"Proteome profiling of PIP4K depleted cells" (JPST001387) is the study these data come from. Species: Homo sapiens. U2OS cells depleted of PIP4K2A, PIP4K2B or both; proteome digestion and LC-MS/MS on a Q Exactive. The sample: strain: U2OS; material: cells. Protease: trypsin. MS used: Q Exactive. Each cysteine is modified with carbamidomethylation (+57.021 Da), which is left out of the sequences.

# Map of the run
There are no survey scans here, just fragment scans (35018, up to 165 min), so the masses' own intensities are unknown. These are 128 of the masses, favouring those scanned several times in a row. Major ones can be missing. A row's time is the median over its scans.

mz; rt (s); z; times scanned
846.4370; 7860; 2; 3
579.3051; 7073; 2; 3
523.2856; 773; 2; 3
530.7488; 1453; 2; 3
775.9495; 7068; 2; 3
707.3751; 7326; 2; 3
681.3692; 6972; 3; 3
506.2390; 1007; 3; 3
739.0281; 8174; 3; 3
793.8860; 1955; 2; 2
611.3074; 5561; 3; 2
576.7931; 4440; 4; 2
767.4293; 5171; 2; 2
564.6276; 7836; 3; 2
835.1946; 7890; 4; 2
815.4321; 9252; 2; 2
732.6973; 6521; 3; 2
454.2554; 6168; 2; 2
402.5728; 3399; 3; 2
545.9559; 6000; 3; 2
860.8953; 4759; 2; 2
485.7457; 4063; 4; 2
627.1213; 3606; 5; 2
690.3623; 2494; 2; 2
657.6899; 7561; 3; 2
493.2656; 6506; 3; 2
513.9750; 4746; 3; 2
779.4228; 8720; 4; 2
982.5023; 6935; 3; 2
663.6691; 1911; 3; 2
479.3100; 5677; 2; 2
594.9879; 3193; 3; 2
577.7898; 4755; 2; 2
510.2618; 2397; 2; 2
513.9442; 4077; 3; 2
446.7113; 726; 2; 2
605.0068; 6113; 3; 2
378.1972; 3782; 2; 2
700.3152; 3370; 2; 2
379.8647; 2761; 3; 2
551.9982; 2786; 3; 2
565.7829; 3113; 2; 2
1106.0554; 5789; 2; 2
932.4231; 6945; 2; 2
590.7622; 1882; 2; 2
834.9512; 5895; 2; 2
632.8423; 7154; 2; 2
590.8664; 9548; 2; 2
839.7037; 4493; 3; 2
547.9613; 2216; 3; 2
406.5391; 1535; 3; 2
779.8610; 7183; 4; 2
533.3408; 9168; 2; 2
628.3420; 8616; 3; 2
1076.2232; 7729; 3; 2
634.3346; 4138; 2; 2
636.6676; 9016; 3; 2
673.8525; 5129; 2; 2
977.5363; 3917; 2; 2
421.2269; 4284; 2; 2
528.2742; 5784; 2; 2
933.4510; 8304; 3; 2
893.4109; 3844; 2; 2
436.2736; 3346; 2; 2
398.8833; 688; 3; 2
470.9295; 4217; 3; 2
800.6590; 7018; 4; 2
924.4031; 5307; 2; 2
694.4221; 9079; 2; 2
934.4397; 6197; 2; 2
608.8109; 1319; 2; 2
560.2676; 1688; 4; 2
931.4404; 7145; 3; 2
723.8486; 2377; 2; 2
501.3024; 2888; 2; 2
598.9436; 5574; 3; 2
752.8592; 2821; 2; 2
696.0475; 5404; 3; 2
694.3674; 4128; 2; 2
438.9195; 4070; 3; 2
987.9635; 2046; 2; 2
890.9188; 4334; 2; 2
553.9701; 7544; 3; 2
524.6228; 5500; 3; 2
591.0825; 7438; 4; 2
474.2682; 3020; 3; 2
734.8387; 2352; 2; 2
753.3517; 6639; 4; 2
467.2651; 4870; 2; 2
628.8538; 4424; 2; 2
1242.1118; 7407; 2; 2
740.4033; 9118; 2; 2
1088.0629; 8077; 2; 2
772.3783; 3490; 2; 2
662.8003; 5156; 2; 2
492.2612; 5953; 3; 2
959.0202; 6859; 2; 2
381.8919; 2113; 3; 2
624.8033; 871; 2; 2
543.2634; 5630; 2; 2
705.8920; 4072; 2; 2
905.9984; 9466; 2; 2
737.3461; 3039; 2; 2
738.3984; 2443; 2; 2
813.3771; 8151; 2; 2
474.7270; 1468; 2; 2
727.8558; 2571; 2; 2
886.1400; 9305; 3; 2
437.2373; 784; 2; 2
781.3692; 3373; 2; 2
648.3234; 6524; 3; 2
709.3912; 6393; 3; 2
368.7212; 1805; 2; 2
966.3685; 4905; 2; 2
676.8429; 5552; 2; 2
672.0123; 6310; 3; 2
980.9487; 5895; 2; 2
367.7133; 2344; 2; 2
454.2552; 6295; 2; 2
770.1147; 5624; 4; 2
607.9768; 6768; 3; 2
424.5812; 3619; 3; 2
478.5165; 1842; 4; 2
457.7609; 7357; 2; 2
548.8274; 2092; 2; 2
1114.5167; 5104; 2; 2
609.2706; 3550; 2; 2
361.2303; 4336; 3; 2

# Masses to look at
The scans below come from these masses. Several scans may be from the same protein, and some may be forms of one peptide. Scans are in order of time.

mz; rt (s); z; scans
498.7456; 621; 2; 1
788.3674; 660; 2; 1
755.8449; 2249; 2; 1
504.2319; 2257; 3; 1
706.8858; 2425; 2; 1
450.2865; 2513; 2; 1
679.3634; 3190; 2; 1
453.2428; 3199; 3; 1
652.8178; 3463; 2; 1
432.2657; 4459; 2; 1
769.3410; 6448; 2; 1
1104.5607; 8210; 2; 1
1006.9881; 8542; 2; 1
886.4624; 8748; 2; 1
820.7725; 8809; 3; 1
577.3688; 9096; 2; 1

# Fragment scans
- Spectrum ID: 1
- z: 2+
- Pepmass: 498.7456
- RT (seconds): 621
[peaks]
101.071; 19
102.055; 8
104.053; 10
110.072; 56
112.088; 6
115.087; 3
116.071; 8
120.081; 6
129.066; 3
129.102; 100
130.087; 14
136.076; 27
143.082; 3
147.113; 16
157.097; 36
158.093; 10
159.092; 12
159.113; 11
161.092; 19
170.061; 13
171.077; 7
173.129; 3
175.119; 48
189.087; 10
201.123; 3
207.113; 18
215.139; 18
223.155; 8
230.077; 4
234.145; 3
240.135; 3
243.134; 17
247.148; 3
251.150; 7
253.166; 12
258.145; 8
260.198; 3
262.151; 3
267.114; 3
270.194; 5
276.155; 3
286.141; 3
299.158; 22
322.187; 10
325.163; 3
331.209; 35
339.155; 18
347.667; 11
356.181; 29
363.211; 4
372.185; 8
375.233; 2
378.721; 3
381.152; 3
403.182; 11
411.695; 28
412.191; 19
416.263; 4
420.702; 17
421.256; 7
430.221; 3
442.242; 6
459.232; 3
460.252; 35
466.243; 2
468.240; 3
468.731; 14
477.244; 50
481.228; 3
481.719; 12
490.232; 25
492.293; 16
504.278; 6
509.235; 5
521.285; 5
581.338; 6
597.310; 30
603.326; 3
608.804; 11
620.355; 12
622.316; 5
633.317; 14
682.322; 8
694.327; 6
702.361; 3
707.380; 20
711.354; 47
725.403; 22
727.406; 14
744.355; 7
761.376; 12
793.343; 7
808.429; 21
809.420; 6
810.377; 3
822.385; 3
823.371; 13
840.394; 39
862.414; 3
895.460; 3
Proposed sequence: (carb)-IENHEGVR
Probability correct: 90%
Protein: Pyruvate kinase PKM (PKM, P14618)
Annotation:
| m/z | ion |
|---|---|
| 102.055 | imm. E |
| 110.072 | imm. H |
| 112.088 | imm. R-NH3 |
| 129.102 | a1 |
| 157.097 | b1 |
| 158.093 | y1-NH3 |
| 175.119 | y1 |
| 258.145 | a2 |
| 286.141 | b2 |
| 299.158 | y5++ |
| 331.209 | y3 |
| 347.667 | y6-NH3++ |
| 356.181 | y6++ |
| 372.185 | a3 |
| 381.152 | internal-ENH |
| 403.182 | b7-NH3++ |
| 411.695 | b7++ |
| 412.191 | y7-NH3++ |
| 420.702 | y7++ |
| 442.242 | y4-H2O |
| 460.252 | y4 |
| 490.232 | precursor-NH3++ |
| 597.310 | y5 |
| 694.327 | y6-NH3 |
| 711.354 | y6 |
| 823.371 | y7-NH3 |
| 840.394 | y7 |

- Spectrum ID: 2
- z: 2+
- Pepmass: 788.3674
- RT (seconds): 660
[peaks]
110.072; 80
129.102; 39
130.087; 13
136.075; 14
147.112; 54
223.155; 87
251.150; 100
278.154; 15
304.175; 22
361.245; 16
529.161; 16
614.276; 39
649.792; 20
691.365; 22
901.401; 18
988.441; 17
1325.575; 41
Proposed sequence: HLAEHSPYYEAMK
Probability correct: 99%
Protein: Heat shock protein 75 kDa, mitochondrial (TRAP1, Q12931)
Annotation:
| m/z | ion |
|---|---|
| 110.072 | imm. H |
| 129.102 | y1-H2O |
| 130.087 | y1-NH3 |
| 136.075 | imm. Y |
| 147.112 | y1 |
| 223.155 | a2 |
| 251.150 | b2 |
| 278.154 | y2 |
| 304.175 | b3-H2O |
| 614.276 | b10++ |
| 649.792 | b11++ |
| 901.401 | y7 |
| 988.441 | y8 |
| 1325.575 | y11 |

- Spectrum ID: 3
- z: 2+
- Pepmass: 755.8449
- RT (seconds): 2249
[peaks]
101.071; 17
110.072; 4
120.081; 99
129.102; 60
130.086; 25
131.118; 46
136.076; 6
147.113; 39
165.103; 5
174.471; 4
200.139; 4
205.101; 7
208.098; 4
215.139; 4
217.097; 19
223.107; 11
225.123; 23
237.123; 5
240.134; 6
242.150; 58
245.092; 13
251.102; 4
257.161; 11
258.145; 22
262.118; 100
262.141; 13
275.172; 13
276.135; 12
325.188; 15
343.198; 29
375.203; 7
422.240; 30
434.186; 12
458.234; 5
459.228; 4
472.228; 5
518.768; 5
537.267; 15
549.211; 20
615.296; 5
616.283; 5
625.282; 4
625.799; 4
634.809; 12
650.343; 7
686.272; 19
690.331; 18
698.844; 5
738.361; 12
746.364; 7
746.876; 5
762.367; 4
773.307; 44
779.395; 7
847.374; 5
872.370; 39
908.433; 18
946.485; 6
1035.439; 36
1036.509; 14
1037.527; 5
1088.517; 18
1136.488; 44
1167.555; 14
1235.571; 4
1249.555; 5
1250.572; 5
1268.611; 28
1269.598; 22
Proposed sequence: FNLTYVSHDGDDK
Probability correct: 99%
Protein: Threonine--tRNA ligase 1, cytoplasmic (TARS1, P26639)
Annotation:
| m/z | ion |
|---|---|
| 110.072 | imm. H |
| 120.081 | imm. F |
| 129.102 | y1-H2O |
| 130.086 | y1-NH3 |
| 136.076 | imm. Y |
| 147.113 | y1 |
| 215.139 | internal-LT |
| 245.092 | b2-NH3 |
| 262.118 | b2 |
| 262.141 | y2 |
| 375.203 | b3 |
| 434.186 | y4 |
| 458.234 | b4-H2O |
| 459.228 | b4-NH3 |
| 549.211 | y5 |
| 616.283 | b11-H2O++ |
| 625.282 | b11++ |
| 686.272 | y6 |
| 773.307 | y7 |
| 872.370 | y8 |
| 1035.439 | y9 |
| 1136.488 | y10 |
| 1249.555 | b11 |
Looks chimeric with: LQTMKEELDFQK [z=2] - b2 242.150, y2 275.172, b3 343.198, y3 422.240, y4 537.267, y6 779.395, y7 908.433

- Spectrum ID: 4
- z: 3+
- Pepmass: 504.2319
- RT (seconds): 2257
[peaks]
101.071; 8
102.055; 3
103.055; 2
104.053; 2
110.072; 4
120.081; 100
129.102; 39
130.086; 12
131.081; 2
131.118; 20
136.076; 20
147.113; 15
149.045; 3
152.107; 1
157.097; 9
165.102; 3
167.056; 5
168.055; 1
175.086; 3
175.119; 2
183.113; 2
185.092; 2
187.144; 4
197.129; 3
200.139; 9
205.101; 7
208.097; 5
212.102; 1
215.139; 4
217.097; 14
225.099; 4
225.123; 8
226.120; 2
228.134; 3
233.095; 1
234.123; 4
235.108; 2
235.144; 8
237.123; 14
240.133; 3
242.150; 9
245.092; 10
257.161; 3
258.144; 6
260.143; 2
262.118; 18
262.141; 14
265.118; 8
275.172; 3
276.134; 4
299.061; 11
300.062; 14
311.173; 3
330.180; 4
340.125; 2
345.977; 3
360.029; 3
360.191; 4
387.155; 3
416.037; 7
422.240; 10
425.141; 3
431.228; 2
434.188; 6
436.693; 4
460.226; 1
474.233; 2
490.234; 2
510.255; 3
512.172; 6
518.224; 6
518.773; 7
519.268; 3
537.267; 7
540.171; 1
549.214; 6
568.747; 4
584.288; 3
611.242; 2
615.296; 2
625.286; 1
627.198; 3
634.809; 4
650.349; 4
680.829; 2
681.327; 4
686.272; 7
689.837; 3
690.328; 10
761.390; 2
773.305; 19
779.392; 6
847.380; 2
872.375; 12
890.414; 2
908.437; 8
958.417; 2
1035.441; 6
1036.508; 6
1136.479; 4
The same neutral mass as scan 3, at another charge and at about the same time. Shared peaks include scan 3's y2, y4, y5, y6, y7, y8, y9 and y10.
Proposed sequence: FNLTYVSHDGDDK
Probability correct: 99%
Protein: Threonine--tRNA ligase 1, cytoplasmic (TARS1, P26639)
Annotation:
| m/z | ion |
|---|---|
| 110.072 | imm. H |
| 120.081 | imm. F |
| 129.102 | y1-H2O |
| 130.086 | y1-NH3 |
| 136.076 | imm. Y |
| 147.113 | y1 |
| 187.144 | internal-LT-CO |
| 197.129 | internal-LT-H2O |
| 200.139 | internal-NL-CO |
| 215.139 | internal-LT |
| 225.099 | internal-SH |
| 228.134 | internal-NL |
| 234.123 | a2 |
| 237.123 | internal-TY-CO |
| 245.092 | b2-NH3 |
| 262.118 | b2 |
| 262.141 | y2 |
| 265.118 | internal-TY |
| 340.125 | internal-SHD |
| 387.155 | y7++ |
| 425.141 | internal-HDGD |
| 434.188 | y4 |
| 436.693 | y8++ |
| 518.224 | y9++ |
| 549.214 | y5 |
| 568.747 | y10++ |
| 625.286 | b11++ |
| 686.272 | y6 |
| 773.305 | y7 |
| 872.375 | y8 |
| 1035.441 | y9 |
| 1136.479 | y10 |
Looks chimeric with: LQTMKEELDFQK [z=3] - b2 242.150, y2 275.172, y3 422.240, y4 537.267, y5 650.349, y6 779.392, y7 908.437

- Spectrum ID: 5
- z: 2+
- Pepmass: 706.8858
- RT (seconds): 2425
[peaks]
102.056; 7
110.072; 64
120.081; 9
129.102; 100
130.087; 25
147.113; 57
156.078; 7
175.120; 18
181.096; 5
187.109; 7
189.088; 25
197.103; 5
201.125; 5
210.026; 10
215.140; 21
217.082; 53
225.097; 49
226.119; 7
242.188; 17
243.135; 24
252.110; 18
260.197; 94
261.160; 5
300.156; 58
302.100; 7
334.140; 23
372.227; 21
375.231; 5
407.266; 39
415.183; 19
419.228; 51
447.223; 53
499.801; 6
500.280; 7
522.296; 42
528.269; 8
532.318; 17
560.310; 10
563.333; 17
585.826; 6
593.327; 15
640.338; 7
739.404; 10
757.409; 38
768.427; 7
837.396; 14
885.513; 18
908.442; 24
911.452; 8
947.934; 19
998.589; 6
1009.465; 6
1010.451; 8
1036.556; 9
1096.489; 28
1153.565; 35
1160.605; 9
Proposed sequence: LEGDLKGPEVDIK
Probability correct: 99%
Protein: Neuroblast differentiation-associated protein AHNAK (AHNAK, Q09666)
Annotation:
| m/z | ion |
|---|---|
| 102.056 | imm. E |
| 129.102 | y1-H2O |
| 130.087 | y1-NH3 |
| 147.113 | y1 |
| 215.140 | a2 |
| 242.188 | y2-H2O |
| 243.135 | b2 |
| 260.197 | y2 |
| 300.156 | b3 |
| 302.100 | internal-EGD |
| 375.231 | y3 |
| 415.183 | b4 |
| 499.801 | y9++ |
| 528.269 | b5 |
| 585.826 | y11++ |
| 739.404 | y7-H2O |
| 757.409 | y7 |
| 885.513 | y8 |
| 998.589 | y9 |
| 1153.565 | b11 |

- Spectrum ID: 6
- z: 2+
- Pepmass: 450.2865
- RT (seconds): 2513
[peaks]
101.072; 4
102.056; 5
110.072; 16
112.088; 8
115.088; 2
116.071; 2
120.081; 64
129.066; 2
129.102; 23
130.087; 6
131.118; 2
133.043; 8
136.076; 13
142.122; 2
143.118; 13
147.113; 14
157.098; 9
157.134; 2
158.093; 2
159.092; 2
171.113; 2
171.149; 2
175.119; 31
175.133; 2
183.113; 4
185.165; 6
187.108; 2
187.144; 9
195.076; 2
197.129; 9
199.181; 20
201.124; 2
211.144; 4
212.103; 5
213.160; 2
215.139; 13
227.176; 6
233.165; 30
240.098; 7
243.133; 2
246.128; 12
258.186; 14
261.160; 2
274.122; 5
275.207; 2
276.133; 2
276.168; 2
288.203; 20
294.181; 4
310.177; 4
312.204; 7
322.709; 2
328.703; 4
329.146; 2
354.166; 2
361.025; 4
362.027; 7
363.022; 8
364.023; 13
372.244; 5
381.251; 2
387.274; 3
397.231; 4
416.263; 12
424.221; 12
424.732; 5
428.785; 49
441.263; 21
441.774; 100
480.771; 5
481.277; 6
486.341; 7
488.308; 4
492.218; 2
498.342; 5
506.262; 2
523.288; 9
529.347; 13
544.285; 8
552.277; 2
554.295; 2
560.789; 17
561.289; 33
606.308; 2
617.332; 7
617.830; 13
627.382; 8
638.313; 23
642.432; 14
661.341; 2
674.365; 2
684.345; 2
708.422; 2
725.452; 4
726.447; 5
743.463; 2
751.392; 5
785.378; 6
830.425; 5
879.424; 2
Proposed sequence: KEIQLLR
Probability correct: 45%
Also possible: KELQLLR [45%]
The I/L forms fit the peaks equally well.
Protein: Serine/threonine-protein kinase STK11 (STK11, Q15831) (or a close relative)
Annotation, taking the likeliest candidate:
| m/z | ion |
|---|---|
| 101.072 | imm. Q |
| 102.056 | imm. E |
| 112.088 | imm. R-NH3 |
| 158.093 | y1-NH3 |
| 175.119 | y1 |
| 288.203 | y2 |
| 441.774 | precursor-NH3++ |
| 481.277 | b4-H2O |
| 529.347 | y4 |
| 642.432 | y5 |
| 708.422 | b6-NH3 |
| 725.452 | b6 |

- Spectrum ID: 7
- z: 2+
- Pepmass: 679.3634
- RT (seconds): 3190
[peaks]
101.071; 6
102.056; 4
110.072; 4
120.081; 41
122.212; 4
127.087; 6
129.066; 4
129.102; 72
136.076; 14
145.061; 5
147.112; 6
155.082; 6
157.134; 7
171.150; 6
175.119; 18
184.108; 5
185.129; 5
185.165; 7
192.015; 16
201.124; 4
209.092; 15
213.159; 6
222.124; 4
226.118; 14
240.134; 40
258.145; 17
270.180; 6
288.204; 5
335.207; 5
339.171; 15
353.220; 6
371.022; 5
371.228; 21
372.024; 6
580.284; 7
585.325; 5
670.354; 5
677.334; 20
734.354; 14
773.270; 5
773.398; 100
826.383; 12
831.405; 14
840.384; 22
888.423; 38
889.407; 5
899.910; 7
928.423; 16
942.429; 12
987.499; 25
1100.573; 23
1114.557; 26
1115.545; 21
Proposed sequence: EKLVDPQEMLR
Probability correct: 99%
Protein: NADPH:adrenodoxin oxidoreductase, mitochondrial (FDXR, P22570)
Annotation:
| m/z | ion |
|---|---|
| 101.071 | imm. Q |
| 102.056 | a1 |
| 175.119 | y1 |
| 240.134 | b2-H2O |
| 258.145 | b2 |
| 288.204 | y2 |
| 353.220 | b3-H2O |
| 371.228 | b3 |
| 585.325 | b5 |
| 670.354 | precursor-H2O++ |
| 773.398 | y6 |
| 888.423 | y7 |
| 987.499 | y8 |
| 1100.573 | y9 |

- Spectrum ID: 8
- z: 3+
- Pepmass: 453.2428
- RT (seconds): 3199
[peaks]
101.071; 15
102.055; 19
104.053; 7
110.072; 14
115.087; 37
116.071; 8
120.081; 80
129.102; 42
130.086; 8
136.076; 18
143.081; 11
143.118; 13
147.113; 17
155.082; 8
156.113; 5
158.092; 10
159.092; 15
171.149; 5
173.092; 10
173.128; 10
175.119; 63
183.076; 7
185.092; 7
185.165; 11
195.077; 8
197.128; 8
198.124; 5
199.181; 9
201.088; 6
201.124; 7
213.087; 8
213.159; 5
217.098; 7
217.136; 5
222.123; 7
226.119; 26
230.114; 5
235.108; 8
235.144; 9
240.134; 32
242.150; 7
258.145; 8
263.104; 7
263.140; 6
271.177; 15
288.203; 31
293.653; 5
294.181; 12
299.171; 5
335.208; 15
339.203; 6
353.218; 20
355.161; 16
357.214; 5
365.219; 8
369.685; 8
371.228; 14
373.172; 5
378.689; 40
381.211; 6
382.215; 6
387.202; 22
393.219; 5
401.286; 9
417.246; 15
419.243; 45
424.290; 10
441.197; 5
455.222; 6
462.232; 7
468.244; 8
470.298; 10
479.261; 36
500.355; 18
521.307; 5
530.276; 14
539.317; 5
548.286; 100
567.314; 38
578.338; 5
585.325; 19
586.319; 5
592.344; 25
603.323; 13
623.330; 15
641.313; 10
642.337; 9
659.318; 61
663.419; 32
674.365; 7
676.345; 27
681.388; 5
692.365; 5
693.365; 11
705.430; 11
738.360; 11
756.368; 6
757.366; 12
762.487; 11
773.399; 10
Same neutral mass as scan 7, in a different charge state and at about the same time. Shared peaks include scan 7's b2, b3, b5, y1, y2 and y6.
Proposed sequence: EKLVDPQEMLR
Probability correct: 99%
Protein: NADPH:adrenodoxin oxidoreductase, mitochondrial (FDXR, P22570)
Annotation:
| m/z | ion |
|---|---|
| 101.071 | imm. Q |
| 102.055 | a1 |
| 104.053 | imm. M |
| 158.092 | y1-NH3 |
| 175.119 | y1 |
| 185.092 | internal-DP-CO |
| 185.165 | internal-LV-CO |
| 198.124 | internal-PQ-CO |
| 213.087 | internal-DP |
| 213.159 | internal-LV |
| 226.119 | internal-PQ |
| 240.134 | b2-H2O |
| 258.145 | b2 |
| 271.177 | y2-NH3 |
| 288.203 | y2 |
| 353.218 | b3-H2O |
| 355.161 | internal-PQE |
| 371.228 | b3 |
| 378.689 | y6-NH3++ |
| 387.202 | y6++ |
| 419.243 | y3 |
| 470.298 | b4 |
| 530.276 | y4-H2O |
| 548.286 | y4 |
| 567.314 | b5-H2O |
| 585.325 | b5 |
| 659.318 | y5-NH3 |
| 676.345 | y5 |
| 756.368 | y6-NH3 |
| 773.399 | y6 |

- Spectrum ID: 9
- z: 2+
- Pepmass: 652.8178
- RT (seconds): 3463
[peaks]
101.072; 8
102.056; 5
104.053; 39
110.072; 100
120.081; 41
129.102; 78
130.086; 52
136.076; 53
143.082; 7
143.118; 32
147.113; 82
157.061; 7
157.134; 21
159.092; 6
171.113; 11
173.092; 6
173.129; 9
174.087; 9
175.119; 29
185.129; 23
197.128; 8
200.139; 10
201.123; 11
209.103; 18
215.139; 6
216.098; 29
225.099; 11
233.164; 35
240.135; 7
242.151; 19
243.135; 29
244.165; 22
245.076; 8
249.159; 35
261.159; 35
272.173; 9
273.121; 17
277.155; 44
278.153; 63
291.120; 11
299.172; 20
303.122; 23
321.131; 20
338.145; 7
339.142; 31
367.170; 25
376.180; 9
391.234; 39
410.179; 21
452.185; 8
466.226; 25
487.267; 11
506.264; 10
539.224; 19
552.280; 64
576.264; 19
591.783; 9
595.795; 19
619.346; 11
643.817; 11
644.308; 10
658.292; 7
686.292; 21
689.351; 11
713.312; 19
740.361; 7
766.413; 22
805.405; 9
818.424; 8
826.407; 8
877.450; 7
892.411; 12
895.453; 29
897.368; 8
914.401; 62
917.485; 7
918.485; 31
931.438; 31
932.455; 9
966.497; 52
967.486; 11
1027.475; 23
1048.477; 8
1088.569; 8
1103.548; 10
Proposed sequence: NSHAEFLDIMK
Probability correct: 99%
Protein: Deoxyribonuclease TATDN1 (TATDN1, Q6P1N9)
Annotation:
| m/z | ion |
|---|---|
| 102.056 | imm. E |
| 104.053 | imm. M |
| 110.072 | imm. H |
| 120.081 | imm. F |
| 129.102 | y1-H2O |
| 130.086 | y1-NH3 |
| 147.113 | y1 |
| 174.087 | a2 |
| 209.103 | internal-HA |
| 225.099 | internal-SH |
| 233.164 | internal-FL-CO |
| 261.159 | internal-FL |
| 278.153 | y2 |
| 321.131 | b3-H2O |
| 338.145 | internal-HAE |
| 339.142 | b3 |
| 391.234 | y3 |
| 410.179 | b4 |
| 506.264 | y4 |
| 539.224 | b5 |
| 552.280 | y9++ |
| 595.795 | y10++ |
| 619.346 | y5 |
| 643.817 | precursor-H2O++ |
| 644.308 | precursor-NH3++ |
| 658.292 | a6 |
| 686.292 | b6 |
| 766.413 | y6 |
| 877.450 | y7-H2O |
| 895.453 | y7 |
| 897.368 | b8-NH3 |
| 914.401 | b8 |
| 966.497 | y8 |
| 1027.475 | b9 |
| 1103.548 | y9 |

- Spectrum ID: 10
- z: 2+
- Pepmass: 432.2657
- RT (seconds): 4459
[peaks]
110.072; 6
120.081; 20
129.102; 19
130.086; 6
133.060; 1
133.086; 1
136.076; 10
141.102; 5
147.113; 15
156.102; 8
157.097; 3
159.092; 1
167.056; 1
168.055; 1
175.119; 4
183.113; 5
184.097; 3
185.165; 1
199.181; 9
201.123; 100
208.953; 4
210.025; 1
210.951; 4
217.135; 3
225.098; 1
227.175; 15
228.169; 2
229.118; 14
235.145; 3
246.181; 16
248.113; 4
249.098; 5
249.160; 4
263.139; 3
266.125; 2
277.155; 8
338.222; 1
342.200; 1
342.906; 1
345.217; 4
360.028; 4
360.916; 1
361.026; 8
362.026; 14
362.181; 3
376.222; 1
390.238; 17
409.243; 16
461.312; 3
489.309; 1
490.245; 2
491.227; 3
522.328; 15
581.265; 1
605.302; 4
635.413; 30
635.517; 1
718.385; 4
Proposed sequence: DIILYVK
Probability correct: 99%
Protein: eIF5-mimic protein 2 (BZW1, Q7L1Q6)
Annotation:
| m/z | ion |
|---|---|
| 129.102 | y1-H2O |
| 130.086 | y1-NH3 |
| 136.076 | imm. Y |
| 147.113 | y1 |
| 199.181 | internal-II-CO |
| 201.123 | a2 |
| 227.175 | internal-II |
| 228.169 | y2-H2O |
| 229.118 | b2 |
| 235.145 | internal-YV-CO |
| 246.181 | y2 |
| 249.160 | internal-LY-CO |
| 263.139 | internal-YV |
| 277.155 | internal-LY |
| 342.200 | b3 |
| 376.222 | internal-LYV |
| 390.238 | internal-ILY |
| 409.243 | y3 |
| 489.309 | internal-ILYV |
| 522.328 | y4 |
| 635.413 | y5 |

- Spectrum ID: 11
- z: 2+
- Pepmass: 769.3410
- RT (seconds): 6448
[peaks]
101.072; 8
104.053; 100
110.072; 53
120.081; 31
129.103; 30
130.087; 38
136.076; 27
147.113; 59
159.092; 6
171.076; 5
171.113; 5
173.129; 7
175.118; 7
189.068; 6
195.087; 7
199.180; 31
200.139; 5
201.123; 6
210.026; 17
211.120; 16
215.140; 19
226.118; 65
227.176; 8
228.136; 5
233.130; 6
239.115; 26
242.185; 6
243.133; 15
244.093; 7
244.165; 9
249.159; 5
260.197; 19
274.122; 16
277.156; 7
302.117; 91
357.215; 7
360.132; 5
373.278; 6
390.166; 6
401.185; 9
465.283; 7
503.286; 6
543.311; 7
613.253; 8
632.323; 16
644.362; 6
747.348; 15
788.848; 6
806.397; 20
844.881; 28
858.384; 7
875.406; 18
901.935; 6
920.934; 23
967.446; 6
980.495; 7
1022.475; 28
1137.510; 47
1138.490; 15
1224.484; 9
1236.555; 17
Proposed sequence: (ac)-AGMVDFQDEEQVK
Probability correct: 90%
Protein: Cytochrome c oxidase assembly factor 7 (COA7, Q96BR5)
Annotation:
| m/z | ion |
|---|---|
| 101.072 | imm. Q |
| 104.053 | imm. M |
| 120.081 | imm. F |
| 129.103 | y1-H2O |
| 130.087 | y1-NH3 |
| 147.113 | y1 |
| 171.076 | b2 |
| 189.068 | internal-GM |
| 200.139 | internal-QV-CO |
| 228.136 | internal-QV |
| 244.093 | internal-QD |
| 274.122 | a3 |
| 302.117 | b3 |
| 357.215 | y3-NH3 |
| 401.185 | b4 |
| 503.286 | y4 |
| 632.323 | y5 |
| 747.348 | y6 |
| 858.384 | y7-NH3 |
| 875.406 | y7 |
| 1022.475 | y8 |
| 1137.510 | y9 |
| 1236.555 | y10 |

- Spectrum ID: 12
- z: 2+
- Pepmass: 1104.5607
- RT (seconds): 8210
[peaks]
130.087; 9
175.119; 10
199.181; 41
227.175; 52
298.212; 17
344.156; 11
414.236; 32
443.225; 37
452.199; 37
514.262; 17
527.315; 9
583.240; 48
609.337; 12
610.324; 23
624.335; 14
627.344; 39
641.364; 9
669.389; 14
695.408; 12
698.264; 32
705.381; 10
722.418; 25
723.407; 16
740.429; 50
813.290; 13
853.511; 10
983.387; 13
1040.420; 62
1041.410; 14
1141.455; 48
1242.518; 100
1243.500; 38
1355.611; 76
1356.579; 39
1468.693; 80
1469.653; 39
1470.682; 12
Proposed sequence: ILATGANVILTTGGIDDM(diox)CLK
Probability correct: 40%
Protein: T-complex protein 1 subunit alpha (TCP1, P17987), if the peptide is right
Annotation:
| m/z | ion |
|---|---|
| 130.087 | y1-NH3 |
| 199.181 | a2 |
| 227.175 | b2 |
| 298.212 | b3 |
| 344.156 | internal-TGAN |
| 527.315 | b6 |
| 624.335 | b7-NH3 |
| 641.364 | b7 |
| 722.418 | b8-H2O |
| 723.407 | b8-NH3 |
| 740.429 | b8 |
| 853.511 | b9 |
| 1040.420 | y9 |
| 1242.518 | y11 |
| 1355.611 | y12 |
| 1468.693 | y13 |

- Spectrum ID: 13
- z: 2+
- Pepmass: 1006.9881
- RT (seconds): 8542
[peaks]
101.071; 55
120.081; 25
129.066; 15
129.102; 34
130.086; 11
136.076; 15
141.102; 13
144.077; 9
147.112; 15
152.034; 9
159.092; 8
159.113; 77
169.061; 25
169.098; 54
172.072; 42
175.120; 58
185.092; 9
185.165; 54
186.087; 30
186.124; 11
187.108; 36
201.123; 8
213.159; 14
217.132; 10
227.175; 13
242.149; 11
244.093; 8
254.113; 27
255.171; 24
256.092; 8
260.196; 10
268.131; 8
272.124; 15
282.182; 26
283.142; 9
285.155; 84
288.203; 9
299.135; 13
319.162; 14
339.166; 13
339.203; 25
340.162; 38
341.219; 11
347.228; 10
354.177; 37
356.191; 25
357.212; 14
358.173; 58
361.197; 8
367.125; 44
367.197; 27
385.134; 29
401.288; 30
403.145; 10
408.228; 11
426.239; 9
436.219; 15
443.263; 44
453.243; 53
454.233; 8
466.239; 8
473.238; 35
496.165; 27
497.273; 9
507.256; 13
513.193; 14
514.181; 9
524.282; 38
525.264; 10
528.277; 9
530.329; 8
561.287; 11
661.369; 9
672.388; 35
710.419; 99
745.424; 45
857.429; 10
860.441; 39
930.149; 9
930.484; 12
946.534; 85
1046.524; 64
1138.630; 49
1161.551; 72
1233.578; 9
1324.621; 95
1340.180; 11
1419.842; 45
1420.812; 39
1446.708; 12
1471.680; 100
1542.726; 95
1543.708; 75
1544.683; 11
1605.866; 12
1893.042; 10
Proposed sequence: SVNGLAFYDWDNTELIR
Probability correct: 99%
Protein: Coatomer subunit beta' (COPB2, P35606)
Annotation:
| m/z | ion |
|---|---|
| 120.081 | imm. F |
| 136.076 | imm. Y |
| 159.092 | imm. W |
| 159.113 | a2 |
| 169.098 | b2-H2O |
| 175.120 | y1 |
| 187.108 | b2 |
| 242.149 | internal-GLA |
| 283.142 | b3-H2O |
| 285.155 | internal-NGL |
| 288.203 | y2 |
| 340.162 | b4-H2O |
| 356.191 | internal-NGLA |
| 358.173 | b4 |
| 401.288 | y3 |
| 453.243 | b5-H2O |
| 454.233 | b5-NH3 |
| 524.282 | b6-H2O |
| 525.264 | b6-NH3 |
| 530.329 | y4 |
| 745.424 | y6 |
| 860.441 | y7 |
| 1046.524 | y8 |
| 1161.551 | y9 |
| 1324.621 | y10 |
| 1471.680 | y11 |
| 1542.726 | y12 |

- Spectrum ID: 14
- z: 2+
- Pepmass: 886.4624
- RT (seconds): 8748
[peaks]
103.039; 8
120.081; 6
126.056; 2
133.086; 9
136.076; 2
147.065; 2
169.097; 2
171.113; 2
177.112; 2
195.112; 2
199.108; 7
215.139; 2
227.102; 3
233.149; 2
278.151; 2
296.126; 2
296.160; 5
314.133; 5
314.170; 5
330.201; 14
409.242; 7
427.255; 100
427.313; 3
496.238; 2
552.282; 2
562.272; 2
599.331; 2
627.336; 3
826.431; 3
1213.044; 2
Proposed sequence: GAAPESSLITFEAAPPTL
Probability correct: 60%
Protein: Transmembrane protein 115 (TMEM115, Q12893), if the peptide is right
Annotation:
| m/z | ion |
|---|---|
| 120.081 | imm. F |
| 169.097 | internal-AP |
| 171.113 | internal-PT-CO |
| 195.112 | internal-PP |
| 199.108 | internal-PT |
| 215.139 | y2-H2O |
| 227.102 | internal-PE |
| 233.149 | y2 |
| 278.151 | internal-PPT-H2O |
| 296.126 | internal-PES-H2O |
| 296.160 | internal-PPT |
| 314.133 | internal-PES |
| 330.201 | y3 |
| 409.242 | y4-H2O |
| 427.255 | y4 |
| 627.336 | internal-PESSLI |
| 826.431 | b9 |

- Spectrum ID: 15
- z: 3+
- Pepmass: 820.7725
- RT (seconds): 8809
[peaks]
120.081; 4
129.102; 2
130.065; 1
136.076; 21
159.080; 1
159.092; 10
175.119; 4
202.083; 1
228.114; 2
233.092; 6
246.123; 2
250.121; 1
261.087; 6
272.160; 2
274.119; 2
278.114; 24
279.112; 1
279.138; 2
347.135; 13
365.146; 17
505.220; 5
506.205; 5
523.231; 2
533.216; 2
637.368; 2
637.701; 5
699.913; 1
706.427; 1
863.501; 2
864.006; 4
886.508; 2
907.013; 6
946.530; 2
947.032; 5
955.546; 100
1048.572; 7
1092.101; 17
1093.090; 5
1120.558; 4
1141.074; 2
Proposed sequence: YNSWPSSLQELLRPTFPGVIR
Probability correct: 90%
Protein: UDP-glucose:glycoprotein glucosyltransferase 1 (UGGT1, Q9NYU2)
Annotation:
| m/z | ion |
|---|---|
| 120.081 | imm. F |
| 136.076 | imm. Y |
| 159.092 | imm. W |
| 175.119 | y1 |
| 202.083 | internal-NS |
| 246.123 | internal-SW-CO |
| 250.121 | a2 |
| 261.087 | b2-NH3 |
| 274.119 | internal-SW |
| 278.114 | b2 |
| 347.135 | b3-H2O |
| 365.146 | b3 |
| 533.216 | b4-H2O |
| 863.501 | y15++ |
| 864.006 | y15++ isotope |
| 886.508 | y8 |
| 907.013 | y16++ |
| 946.530 | y17-H2O++ |
| 947.032 | y17-NH3++ |
| 955.546 | y17++ |
| 1048.572 | y18++ |
| 1092.101 | y19++ |

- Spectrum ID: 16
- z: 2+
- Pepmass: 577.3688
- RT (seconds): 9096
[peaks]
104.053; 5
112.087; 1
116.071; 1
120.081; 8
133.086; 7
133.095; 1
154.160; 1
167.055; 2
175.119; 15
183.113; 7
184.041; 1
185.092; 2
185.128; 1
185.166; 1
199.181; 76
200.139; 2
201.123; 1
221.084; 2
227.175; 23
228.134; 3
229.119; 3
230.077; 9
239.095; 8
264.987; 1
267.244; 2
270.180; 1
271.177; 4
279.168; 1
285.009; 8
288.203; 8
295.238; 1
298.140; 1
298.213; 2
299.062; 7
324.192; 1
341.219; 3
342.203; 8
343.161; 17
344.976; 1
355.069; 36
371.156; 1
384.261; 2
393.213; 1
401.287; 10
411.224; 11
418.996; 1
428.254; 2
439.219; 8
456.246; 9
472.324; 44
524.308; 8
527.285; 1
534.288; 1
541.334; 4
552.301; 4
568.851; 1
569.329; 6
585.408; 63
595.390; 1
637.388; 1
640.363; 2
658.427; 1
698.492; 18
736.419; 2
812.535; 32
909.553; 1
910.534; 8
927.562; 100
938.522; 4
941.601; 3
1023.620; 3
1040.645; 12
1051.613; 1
Proposed sequence: LLDNLLALIR
Probability correct: 99%
Protein: Exportin-5 (XPO5, Q9HAV4)
Annotation:
| m/z | ion |
|---|---|
| 112.087 | imm. R-NH3 |
| 175.119 | y1 |
| 185.128 | internal-LA |
| 199.181 | a2 |
| 200.139 | internal-NL-CO |
| 201.123 | internal-LD-CO |
| 227.175 | b2 |
| 228.134 | internal-NL |
| 229.119 | internal-LD |
| 230.077 | internal-DN |
| 271.177 | y2-NH3 |
| 288.203 | y2 |
| 298.213 | internal-LLA |
| 324.192 | b3-H2O |
| 341.219 | internal-NLL |
| 342.203 | b3 |
| 343.161 | internal-LDN |
| 384.261 | y3-NH3 |
| 401.287 | y3 |
| 439.219 | b4-NH3 |
| 456.246 | b4 |
| 472.324 | y4 |
| 541.334 | a5 |
| 552.301 | b5-NH3 |
| 568.851 | precursor-NH3++ |
| 569.329 | b5 |
| 585.408 | y5 |
| 698.492 | y6 |
| 736.419 | b7-NH3 |
| 812.535 | y7 |
| 909.553 | y8-H2O |
| 910.534 | y8-NH3 |
| 927.562 | y8 |
| 1023.620 | y9-NH3 |
| 1040.645 | y9 |

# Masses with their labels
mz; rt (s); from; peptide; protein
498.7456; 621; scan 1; (carb)-IENHEGVR; PKM
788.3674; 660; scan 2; HLAEHSPYYEAMK; TRAP1
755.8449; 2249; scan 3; FNLTYVSHDGDDK; TARS1
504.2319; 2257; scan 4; FNLTYVSHDGDDK; TARS1
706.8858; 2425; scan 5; LEGDLKGPEVDIK; AHNAK
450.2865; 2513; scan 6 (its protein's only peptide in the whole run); KEIQLLR (I or L uncertain); STK11 (or a close relative) (rests on one peptide)
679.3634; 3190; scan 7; EKLVDPQEMLR; FDXR
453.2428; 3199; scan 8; EKLVDPQEMLR; FDXR
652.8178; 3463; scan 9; NSHAEFLDIMK; TATDN1
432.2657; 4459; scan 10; DIILYVK; BZW1
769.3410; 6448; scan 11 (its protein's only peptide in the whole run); (ac)-AGMVDFQDEEQVK; COA7 (rests on one peptide)
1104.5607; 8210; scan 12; ILATGANVILTTGGIDDM(diox)CLK (only a guess); TCP1, if the peptide is right
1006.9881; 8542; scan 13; SVNGLAFYDWDNTELIR; COPB2
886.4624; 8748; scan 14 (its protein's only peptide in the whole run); GAAPESSLITFEAAPPTL (uncertain); TMEM115, if the peptide is right (rests on one peptide)
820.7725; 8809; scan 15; YNSWPSSLQELLRPTFPGVIR; UGGT1
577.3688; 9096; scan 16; LLDNLLALIR; XPO5